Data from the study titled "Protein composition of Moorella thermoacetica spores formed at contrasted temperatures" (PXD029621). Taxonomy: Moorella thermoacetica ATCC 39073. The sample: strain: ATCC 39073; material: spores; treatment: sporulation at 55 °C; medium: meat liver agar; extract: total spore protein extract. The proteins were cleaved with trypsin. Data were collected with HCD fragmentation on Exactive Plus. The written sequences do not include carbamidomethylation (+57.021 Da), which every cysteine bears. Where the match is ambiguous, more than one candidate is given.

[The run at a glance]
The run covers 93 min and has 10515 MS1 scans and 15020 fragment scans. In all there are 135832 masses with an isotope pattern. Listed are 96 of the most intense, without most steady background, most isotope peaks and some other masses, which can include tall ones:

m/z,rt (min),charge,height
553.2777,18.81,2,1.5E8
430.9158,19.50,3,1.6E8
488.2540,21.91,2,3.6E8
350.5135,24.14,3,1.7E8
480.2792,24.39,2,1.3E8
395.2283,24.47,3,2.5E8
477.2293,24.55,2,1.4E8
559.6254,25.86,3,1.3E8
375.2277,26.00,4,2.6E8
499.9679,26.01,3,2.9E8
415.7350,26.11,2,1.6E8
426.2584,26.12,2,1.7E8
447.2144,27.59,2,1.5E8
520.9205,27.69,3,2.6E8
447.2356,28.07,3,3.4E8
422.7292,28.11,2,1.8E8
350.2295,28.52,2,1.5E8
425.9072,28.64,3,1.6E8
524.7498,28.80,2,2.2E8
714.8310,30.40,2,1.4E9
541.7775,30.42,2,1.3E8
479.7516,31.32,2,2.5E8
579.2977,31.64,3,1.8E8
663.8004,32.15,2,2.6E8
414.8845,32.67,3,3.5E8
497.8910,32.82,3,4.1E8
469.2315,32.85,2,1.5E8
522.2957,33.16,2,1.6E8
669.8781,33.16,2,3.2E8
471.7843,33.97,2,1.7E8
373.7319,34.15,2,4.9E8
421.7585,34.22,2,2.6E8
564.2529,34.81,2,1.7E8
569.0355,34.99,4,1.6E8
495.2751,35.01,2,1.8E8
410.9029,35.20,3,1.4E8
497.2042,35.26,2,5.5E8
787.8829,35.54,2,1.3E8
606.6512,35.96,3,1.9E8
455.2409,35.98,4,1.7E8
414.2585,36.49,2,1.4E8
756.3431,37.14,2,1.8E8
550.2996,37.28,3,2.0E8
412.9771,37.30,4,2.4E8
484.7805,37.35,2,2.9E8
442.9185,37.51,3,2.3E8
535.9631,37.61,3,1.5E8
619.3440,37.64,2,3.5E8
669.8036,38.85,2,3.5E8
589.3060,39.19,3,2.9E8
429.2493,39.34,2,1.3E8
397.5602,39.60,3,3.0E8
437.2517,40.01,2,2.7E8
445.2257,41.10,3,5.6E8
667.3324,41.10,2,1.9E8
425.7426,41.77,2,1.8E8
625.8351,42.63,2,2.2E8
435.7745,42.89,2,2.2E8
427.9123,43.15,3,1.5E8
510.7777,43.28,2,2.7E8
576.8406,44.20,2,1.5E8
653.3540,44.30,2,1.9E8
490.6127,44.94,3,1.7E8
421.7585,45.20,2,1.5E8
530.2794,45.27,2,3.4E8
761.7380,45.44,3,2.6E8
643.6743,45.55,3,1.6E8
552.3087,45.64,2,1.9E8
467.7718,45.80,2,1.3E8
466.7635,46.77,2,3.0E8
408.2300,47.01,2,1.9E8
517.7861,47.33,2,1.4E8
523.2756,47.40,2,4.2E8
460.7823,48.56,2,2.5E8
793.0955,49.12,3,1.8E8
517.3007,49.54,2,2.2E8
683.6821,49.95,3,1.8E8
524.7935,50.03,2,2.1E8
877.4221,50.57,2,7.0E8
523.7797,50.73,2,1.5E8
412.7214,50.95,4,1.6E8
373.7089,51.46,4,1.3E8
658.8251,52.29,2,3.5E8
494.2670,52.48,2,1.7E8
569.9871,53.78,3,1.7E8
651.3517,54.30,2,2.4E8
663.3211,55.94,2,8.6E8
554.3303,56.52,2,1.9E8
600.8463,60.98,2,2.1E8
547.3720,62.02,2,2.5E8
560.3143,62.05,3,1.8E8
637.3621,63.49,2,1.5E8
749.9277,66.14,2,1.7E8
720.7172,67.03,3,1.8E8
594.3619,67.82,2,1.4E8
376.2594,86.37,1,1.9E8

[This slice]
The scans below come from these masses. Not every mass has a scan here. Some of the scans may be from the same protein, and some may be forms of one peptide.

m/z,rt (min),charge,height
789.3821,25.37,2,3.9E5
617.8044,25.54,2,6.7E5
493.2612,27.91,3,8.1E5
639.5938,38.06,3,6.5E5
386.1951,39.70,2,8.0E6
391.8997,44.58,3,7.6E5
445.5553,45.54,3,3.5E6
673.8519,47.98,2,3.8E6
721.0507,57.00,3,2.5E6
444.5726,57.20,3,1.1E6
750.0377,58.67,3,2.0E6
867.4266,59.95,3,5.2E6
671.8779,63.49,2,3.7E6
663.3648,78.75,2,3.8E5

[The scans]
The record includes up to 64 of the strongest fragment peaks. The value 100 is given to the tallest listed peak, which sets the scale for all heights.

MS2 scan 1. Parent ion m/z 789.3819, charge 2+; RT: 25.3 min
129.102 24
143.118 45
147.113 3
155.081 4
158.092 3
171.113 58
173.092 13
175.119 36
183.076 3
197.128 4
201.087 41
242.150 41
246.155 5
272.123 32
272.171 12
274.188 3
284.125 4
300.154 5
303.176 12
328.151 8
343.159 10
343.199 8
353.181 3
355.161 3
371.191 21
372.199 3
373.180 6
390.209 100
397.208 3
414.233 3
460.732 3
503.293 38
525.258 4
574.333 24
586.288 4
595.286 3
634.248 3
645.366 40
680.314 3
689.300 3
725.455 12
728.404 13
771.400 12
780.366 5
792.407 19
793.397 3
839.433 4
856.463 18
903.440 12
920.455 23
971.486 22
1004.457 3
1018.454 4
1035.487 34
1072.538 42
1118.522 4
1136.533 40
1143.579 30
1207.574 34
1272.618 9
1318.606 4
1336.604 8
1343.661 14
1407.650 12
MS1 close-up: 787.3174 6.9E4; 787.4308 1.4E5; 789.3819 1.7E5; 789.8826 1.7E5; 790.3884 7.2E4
Peaks accounted for: 175.119 y1 +R, 303.176 y2 +Q, 390.209 y3 +S, 503.293 y4 +I, 574.333 y5 +A, 645.366 y6 +A, 792.407 y7 +M(+15.99), 920.455 y8 +Q, 460.732 y8^2, 1035.487 y9 +D, 1136.533 y10 +T, 1207.574 y11 +A, 1336.604 y12 +E, 1407.650 y13 +A, 171.113 b2 +AV, 242.150 b3 +A, 371.191 b4 +E, 158.092 y1-NH3, 372.199 y3-H2O, 373.180 y3-NH3, 728.404 y7-CH4SO, 856.463 y8-CH4SO, 903.440 y8-NH3, 971.486 y9-CH4SO, 1018.454 y9-NH3, 1072.538 y10-CH4SO, 1118.522 y10-H2O, 1143.579 y11-CH4SO, 595.286 y11-H2O^2, 1272.618 y12-CH4SO, 1318.606 y12-H2O, 1343.661 y13-CH4SO, 353.181 b4-H2O, 143.118 a2, 343.199 a4, 155.081 internal-AT-H2O, 173.092 internal-AT, 183.076 internal-AE-H2O, 201.087 internal-AE, 272.123 internal-AEA, 300.154 internal-VAE
Top candidate: AVAEATDQM(+15.99)AAISQR (0.99)

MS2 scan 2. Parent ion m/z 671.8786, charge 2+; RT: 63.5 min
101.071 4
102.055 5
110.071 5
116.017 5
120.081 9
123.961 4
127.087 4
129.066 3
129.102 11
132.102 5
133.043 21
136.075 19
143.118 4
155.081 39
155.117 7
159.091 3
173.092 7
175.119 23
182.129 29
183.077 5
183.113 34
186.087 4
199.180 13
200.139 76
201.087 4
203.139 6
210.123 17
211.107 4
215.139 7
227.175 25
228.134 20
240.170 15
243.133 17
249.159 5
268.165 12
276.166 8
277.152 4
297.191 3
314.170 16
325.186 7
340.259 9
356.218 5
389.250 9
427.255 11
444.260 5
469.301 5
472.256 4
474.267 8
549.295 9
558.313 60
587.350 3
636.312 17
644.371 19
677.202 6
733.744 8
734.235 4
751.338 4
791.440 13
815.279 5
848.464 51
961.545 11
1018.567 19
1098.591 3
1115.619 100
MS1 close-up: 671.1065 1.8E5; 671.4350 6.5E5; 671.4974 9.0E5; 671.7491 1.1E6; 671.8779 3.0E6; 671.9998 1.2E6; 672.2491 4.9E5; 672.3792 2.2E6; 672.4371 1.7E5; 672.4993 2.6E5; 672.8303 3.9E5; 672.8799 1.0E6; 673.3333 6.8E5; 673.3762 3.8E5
Peaks accounted for: 175.119 y1 +R, 474.267 y4 +GLE, 587.350 y5 +L, 644.371 y6 +G, 791.440 y7 +F, 848.464 y8 +G, 961.545 y9 +I, 1018.567 y10 +G, 1115.619 y11 +P, 558.313 y11^2, 228.134 b2 +QV, 325.186 b3 +P, 1098.591 y11-NH3, 210.123 b2-H2O, 211.107 b2-NH3, 101.071 a1, 200.139 a2, 297.191 a3, 127.087 internal-PG-CO, 155.081 internal-PG, 215.139 internal-LE-CO, 243.133 internal-LE, 268.165 internal-PGI, 472.256 internal-PGIGF, 102.055 imm(E), 120.081 imm(F)
Top candidate: QVPGIGFGLGLER (0.99)

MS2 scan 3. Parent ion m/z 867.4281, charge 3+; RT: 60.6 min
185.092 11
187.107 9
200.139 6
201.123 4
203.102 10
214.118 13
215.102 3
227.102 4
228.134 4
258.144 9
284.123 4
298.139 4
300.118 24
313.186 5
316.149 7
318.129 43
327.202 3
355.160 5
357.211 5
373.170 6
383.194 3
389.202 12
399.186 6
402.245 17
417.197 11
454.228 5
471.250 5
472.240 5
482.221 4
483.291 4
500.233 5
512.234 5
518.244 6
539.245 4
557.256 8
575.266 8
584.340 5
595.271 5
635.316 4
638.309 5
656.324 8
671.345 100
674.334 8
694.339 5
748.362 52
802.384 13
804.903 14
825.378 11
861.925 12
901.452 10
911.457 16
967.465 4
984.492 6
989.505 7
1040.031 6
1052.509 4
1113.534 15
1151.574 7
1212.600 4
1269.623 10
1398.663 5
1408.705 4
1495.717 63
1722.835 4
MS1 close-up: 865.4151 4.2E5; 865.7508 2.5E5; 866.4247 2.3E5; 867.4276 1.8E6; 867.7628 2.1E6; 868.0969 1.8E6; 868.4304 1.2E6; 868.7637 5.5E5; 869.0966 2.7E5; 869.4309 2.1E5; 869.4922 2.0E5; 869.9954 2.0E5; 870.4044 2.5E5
Peaks accounted for: no ion series assigned
Top candidate: none found

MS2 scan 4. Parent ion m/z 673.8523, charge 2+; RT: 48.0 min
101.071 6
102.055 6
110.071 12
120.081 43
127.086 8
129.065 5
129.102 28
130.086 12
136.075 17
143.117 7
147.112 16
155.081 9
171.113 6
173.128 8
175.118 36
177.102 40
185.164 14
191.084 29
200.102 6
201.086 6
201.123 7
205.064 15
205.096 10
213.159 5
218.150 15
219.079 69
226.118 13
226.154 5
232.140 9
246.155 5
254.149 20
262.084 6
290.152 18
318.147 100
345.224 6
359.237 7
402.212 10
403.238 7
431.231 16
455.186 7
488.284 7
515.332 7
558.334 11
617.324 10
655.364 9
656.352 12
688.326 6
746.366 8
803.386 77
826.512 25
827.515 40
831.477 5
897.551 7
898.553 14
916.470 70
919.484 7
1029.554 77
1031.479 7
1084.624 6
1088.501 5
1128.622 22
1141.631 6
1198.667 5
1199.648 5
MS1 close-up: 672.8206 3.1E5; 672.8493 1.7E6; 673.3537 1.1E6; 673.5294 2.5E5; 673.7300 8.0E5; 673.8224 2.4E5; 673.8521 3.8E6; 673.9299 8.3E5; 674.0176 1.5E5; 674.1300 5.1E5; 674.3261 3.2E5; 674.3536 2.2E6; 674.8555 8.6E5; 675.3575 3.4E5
Peaks accounted for: 175.118 y1 +R, 246.155 y2 +A, 359.237 y3 +L, 488.284 y4 +E, 617.324 y5 +E, 746.366 y6 +E, 803.386 y7 +G, 916.470 y8 +L, 1029.554 y9 +I, 1128.622 y10 +V, 219.079 b2 +M(+15.99)A, 318.147 b3 +V, 431.231 b4 +I, 155.081 b2-CH4SO, 254.149 b3-CH4SO, 191.084 a2, 290.152 a3, 403.238 a4, 143.117 internal-AV-CO, 171.113 internal-AV, 185.164 internal-VI-CO, 213.159 internal-VI, 102.055 imm(E)
Top candidate: M(+15.99)AVILGEEELAR (0.99)

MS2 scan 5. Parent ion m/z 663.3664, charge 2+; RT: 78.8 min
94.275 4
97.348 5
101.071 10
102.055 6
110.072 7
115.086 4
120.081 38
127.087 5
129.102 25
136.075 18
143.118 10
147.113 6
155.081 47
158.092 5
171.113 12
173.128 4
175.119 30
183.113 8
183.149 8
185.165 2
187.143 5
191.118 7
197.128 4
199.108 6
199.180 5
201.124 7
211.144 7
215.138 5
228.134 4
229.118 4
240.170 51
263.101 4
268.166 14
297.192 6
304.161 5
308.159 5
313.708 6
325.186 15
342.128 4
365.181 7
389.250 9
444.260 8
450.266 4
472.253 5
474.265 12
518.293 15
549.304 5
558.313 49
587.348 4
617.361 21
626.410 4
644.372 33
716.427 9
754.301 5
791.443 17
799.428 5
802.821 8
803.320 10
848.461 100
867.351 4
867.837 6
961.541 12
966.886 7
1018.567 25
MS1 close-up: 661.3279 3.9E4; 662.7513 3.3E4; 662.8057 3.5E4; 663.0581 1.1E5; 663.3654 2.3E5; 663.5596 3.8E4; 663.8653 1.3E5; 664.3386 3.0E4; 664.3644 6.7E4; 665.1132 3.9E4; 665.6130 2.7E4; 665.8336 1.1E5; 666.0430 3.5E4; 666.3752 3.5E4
Compared with scan 2, this peptide measures about 17.02 Da lighter. Shared peaks include scan 2's y4, y5, y6, y7, y8, y9, y10 and y11^2. Shifted by that mass: that scan's b3 to 308.159.
Peaks accounted for: 175.119 y1 +R, 304.161 y2 +E, 474.265 y4 +GL, 587.348 y5 +L, 644.372 y6 +G, 791.443 y7 +F, 848.461 y8 +G, 961.541 y9 +I, 1018.567 y10 +G, 558.313 y11^2 +P, 308.159 b3 +(-17.03)-QVP, 365.181 b4 +G, 158.092 y1-NH3, 549.304 y11-H2O^2, 183.113 a2, 127.087 internal-PG-CO, 143.118 internal-GI-CO, 155.081 internal-PG, 171.113 internal-GI, 197.128 internal-VP, 228.134 internal-GIG, 268.166 internal-PGI, 325.186 internal-PGIG, 472.253 internal-PGIGF, 101.071 imm(Q), 102.055 imm(E), 120.081 imm(F)
Top candidate: (-17.03)-QVPGIGFGLGLER (0.99)

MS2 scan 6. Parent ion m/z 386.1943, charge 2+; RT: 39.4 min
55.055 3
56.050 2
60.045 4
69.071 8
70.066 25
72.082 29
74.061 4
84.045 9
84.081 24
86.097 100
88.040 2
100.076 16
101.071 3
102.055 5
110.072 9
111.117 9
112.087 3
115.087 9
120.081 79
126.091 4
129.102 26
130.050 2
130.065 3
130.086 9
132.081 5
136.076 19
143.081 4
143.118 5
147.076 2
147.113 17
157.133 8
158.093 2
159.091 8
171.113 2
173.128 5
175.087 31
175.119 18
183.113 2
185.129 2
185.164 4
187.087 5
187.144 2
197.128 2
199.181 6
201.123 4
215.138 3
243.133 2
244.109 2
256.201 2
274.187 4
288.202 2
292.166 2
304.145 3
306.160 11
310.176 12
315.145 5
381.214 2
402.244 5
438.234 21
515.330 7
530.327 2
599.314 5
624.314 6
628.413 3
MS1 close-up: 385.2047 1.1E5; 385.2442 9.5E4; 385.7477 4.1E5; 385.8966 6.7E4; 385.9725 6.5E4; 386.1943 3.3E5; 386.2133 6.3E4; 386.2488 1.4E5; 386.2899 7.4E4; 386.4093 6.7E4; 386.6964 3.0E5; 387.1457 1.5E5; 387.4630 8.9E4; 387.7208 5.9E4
Peaks accounted for: 175.119 y1 +R, 158.093 y1-NH3, 74.061 a1, 60.045 imm(S), 112.087 imm(R-NH3), 120.081 imm(F)
Top candidate: TGGFFSR (0.60)

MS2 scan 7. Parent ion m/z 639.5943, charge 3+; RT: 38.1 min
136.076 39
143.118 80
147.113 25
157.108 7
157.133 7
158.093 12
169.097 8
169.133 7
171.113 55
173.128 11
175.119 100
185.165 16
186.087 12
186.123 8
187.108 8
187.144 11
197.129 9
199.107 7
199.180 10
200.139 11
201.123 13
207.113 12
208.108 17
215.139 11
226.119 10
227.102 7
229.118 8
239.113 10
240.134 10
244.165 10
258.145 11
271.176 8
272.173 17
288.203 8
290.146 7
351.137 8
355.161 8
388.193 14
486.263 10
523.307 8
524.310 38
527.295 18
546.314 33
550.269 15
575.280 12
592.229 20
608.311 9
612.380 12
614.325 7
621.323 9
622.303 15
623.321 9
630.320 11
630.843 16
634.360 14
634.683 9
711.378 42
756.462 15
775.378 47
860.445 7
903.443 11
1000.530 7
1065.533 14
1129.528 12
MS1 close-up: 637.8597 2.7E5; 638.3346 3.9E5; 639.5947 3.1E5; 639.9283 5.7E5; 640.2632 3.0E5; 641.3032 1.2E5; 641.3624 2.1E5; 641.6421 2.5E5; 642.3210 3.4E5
Peaks accounted for: no ion series assigned
Top candidate: no confident match

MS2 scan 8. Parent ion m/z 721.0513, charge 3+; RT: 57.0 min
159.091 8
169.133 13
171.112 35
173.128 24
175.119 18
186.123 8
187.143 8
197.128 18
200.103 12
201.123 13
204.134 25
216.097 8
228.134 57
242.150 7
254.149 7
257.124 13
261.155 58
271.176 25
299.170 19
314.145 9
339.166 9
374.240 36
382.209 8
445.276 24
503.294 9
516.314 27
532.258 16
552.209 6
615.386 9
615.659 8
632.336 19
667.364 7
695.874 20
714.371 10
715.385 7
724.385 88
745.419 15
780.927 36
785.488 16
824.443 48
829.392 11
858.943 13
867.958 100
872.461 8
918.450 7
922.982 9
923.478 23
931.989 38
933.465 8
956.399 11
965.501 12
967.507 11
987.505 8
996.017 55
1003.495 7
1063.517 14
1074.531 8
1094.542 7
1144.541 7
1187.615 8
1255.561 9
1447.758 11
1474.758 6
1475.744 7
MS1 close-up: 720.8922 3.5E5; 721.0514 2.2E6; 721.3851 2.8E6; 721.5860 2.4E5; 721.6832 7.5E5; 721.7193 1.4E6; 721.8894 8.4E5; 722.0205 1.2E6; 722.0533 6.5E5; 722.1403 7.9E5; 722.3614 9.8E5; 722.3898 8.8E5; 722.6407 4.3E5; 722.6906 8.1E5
Peaks accounted for: 204.134 y2 +GK, 261.155 y3 +G, 374.240 y4 +L, 445.276 y5 +A, 516.314 y6 +A, 615.386 y7 +V, 785.488 y9 +GL, 667.364 y14^2, 695.874 y15^2 +G, 1447.758 y16 +G, 724.385 y16^2, 780.927 y17^2 +I, 824.443 y18^2 +S, 867.958 y19^2 +S, 931.989 y20^2 +Q, 967.507 y21^2 +A, 996.017 y22^2 +G, 171.112 b2 +GI, 228.134 b3 +G, 299.170 b4 +A, 714.371 b8, 858.943 b19^2, 186.123 y2-H2O, 922.982 y20-H2O^2, 923.478 y20-NH3^2, 987.505 y22-NH3^2, 271.176 a4, 173.128 internal-SI-CO, 200.103 internal-AQ, 201.123 internal-SI, 216.097 internal-QS, 242.150 internal-IGA, 257.124 internal-GAQ
Top candidate: GIGAQSSIGGGGRYDGLVAALGGK (0.99)

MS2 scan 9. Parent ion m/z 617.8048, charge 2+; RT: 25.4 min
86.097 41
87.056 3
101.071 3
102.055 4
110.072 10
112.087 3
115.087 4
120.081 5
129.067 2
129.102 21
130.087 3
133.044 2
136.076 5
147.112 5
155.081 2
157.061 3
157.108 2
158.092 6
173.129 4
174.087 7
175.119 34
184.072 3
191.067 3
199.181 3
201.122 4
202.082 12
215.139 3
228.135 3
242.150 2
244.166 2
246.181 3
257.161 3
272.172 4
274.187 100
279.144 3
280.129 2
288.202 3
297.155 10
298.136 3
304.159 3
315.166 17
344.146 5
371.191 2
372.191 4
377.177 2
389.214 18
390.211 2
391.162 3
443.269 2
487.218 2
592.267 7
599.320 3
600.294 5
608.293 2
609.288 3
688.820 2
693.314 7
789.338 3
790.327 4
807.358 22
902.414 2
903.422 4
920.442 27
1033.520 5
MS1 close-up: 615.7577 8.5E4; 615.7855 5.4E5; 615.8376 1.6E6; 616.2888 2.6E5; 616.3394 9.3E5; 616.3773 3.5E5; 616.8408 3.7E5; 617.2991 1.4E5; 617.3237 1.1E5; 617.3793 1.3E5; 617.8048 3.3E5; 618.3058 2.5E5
Peaks accounted for: 175.119 y1 +R, 377.177 y3 +SD, 592.267 y5 +SQ, 693.314 y6 +T, 807.358 y7 +N, 920.442 y8 +L, 1033.520 y9 +I, 202.082 b2 +NS, 315.166 b3 +I, 157.108 y1-H2O, 158.092 y1-NH3, 790.327 y7-NH3, 903.422 y8-NH3, 184.072 b2-H2O, 297.155 b3-H2O, 298.136 b3-NH3, 87.056 a1, 174.087 a2, 609.288 parent-NH3^2, 173.129 internal-SI-CO, 201.122 internal-SI, 228.135 internal-LN, 86.097 imm(L/I), 101.071 imm(Q), 112.087 imm(R-NH3)
Top candidate: NSILNTSQSDR (0.99)

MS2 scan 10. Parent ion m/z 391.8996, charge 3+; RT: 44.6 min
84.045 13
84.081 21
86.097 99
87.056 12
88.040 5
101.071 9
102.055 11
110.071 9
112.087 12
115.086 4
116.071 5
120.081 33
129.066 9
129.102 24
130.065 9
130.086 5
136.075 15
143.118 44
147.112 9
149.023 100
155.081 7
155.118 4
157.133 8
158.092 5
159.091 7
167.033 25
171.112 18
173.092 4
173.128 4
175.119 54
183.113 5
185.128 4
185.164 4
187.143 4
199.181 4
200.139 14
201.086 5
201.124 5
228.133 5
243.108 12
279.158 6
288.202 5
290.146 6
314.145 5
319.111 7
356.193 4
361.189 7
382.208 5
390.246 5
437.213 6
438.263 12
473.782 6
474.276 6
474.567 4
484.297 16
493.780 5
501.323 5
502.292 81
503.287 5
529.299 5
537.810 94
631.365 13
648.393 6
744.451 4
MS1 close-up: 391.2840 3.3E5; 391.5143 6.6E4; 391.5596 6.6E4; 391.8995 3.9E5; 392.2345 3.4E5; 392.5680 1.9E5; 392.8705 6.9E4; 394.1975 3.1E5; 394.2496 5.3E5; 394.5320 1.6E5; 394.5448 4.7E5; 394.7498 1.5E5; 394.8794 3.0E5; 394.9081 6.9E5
Peaks accounted for: 175.119 y1 +R, 501.323 y4 +GLR, 648.393 y5 +F, 438.263 y7^2 +NL, 473.782 y8^2 +A, 502.292 y9^2 +G, 537.810 y10^2 +A, 171.112 b2 +VA, 228.133 b3 +G, 158.092 y1-NH3, 484.297 y4-NH3, 631.365 y5-NH3, 744.451 y6-NH3, 493.780 y9-NH3^2, 529.299 y10-NH3^2, 143.118 a2, 200.139 a3, 101.071 internal-AG-CO, 129.066 internal-AG, 243.108 internal-GAN, 314.145 internal-AGAN, 356.193 internal-GANL, 86.097 imm(L/I), 87.056 imm(N), 112.087 imm(R-NH3), 120.081 imm(F)
Top candidate: VAGANLFGLRR (0.99)

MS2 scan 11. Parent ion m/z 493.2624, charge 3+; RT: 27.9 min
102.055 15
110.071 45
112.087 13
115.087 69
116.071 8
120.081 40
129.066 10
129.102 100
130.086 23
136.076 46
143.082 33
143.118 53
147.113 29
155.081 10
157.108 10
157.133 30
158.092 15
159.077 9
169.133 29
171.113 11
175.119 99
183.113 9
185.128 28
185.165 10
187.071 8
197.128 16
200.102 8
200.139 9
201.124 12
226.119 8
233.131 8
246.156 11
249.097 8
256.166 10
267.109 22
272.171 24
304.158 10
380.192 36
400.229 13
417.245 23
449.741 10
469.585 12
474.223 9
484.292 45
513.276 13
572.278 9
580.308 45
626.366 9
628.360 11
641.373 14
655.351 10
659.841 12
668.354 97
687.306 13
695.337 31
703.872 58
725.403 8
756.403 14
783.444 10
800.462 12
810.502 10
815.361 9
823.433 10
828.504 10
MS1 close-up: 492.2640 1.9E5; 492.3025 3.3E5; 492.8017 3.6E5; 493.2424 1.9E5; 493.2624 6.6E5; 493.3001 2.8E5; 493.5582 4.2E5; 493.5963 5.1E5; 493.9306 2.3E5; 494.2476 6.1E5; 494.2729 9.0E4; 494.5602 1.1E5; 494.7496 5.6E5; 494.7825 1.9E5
Peaks accounted for: 175.119 y1 +R, 304.158 y2 +E, 417.245 y3 +L, 580.308 y4 +Y, 695.337 y5 +D, 823.433 y6 +K, 668.354 y11^2, 703.872 y12^2 +A, 469.585 y12^3, 143.082 b2 +AA, 200.102 b3 +G, 655.351 b7, 783.444 b8 +K, 449.741 b9^2 +D, 157.108 y1-H2O, 158.092 y1-NH3, 659.841 y11-NH3^2, 115.087 a2, 129.066 internal-AG, 143.118 internal-GI-CO, 159.077 internal-AD-CO, 171.113 internal-GI, 187.071 internal-AD, 102.055 imm(E), 112.087 imm(R-NH3), 136.076 imm(Y)
Top candidate: AAGIRADKDYLER (0.99)

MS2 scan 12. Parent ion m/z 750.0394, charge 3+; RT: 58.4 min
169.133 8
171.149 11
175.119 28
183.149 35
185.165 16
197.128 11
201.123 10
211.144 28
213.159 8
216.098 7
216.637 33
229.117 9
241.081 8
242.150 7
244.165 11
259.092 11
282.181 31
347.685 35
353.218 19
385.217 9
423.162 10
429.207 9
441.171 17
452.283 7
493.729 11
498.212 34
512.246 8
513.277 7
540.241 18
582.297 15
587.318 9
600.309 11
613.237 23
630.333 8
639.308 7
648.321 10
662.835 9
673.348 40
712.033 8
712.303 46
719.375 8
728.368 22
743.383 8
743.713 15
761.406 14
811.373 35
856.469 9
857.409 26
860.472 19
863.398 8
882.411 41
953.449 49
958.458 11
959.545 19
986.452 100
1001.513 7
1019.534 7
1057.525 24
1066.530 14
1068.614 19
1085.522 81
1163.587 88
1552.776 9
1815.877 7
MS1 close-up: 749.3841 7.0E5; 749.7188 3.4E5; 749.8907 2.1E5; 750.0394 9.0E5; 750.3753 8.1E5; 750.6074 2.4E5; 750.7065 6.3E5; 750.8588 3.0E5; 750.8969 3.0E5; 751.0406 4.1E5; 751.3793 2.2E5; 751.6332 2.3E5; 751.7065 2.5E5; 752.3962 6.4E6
Peaks accounted for: 175.119 y1 +R, 498.212 y3 +YC, 613.237 y4 +D, 712.303 y5 +V, 811.373 y6 +V, 882.411 y7 +A, 953.449 y8 +A, 1066.530 y9 +L, 1163.587 y10 +P, 582.297 y10^2, 385.217 b3 +RLD, 513.277 b5 +AG, 600.309 b6 +S, 728.368 b7 +Q, 857.409 b8 +E, 429.207 b8^2, 986.452 b9 +E, 493.729 b9^2, 1085.522 b10 +V, 719.375 b14^2, 958.458 a9, 1057.525 a10, 169.133 internal-VP-CO, 183.149 internal-PL-CO, 197.128 internal-VP, 201.123 internal-LD-CO, 211.144 internal-PL, 216.098 internal-SQ, 229.117 internal-LD, 241.081 internal-EE-H2O, 242.150 internal-AAV, 259.092 internal-EE, 282.181 internal-PLA, 353.218 internal-PLAA, 452.283 internal-PLAAV
Top candidate: RLDAGSQEEVPLAAVVDYCR (0.99)

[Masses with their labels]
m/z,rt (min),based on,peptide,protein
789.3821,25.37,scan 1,AVAEATDQM(+15.99)AAISQR,Methyl-accepting chemotaxis sensory transducer (Q2RKI1)
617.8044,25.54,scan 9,NSILNTSQSDR,Methyl-accepting chemotaxis sensory transducer (Q2RKI1)
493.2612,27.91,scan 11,AAGIRADKDYLER,hisS
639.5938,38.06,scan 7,no label,-
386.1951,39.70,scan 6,TGGFFSR (uncertain),"Methyl-accepting chemotaxis sensory transducer (Q2RKI1), if the peptide is right"
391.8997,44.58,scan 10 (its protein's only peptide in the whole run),VAGANLFGLRR,FAD-dependent pyridine nucleotide-disulfide oxidoreductase (Q2RIJ6) (rests on one peptide)
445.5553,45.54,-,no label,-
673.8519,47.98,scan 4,M(+15.99)AVILGEEELAR,hisS
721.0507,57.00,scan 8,GIGAQSSIGGGGRYDGLVAALGGK,hisS
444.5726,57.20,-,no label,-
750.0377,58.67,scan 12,RLDAGSQEEVPLAAVVDYCR,hisS
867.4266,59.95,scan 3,no label,-
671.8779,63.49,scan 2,QVPGIGFGLGLER,hisS
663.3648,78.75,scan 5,(-17.03)-QVPGIGFGLGLER,hisS

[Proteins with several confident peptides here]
- Scans 1 and 9: 2 peptides of Methyl-accepting chemotaxis sensory transducer (Moth_0740, Q2RKI1). These scans cover residues 157-167 and 380-394 of its 596 residues. Scan 6 may belong here too.
- Scans 2, 4, 5, 8, 11 and 12: 5 peptides of Histidine--tRNA ligase (hisS, Q2RHW0). These scans cover residues 273-309, 351-363, 379-390 and 397-416 of its 423 residues.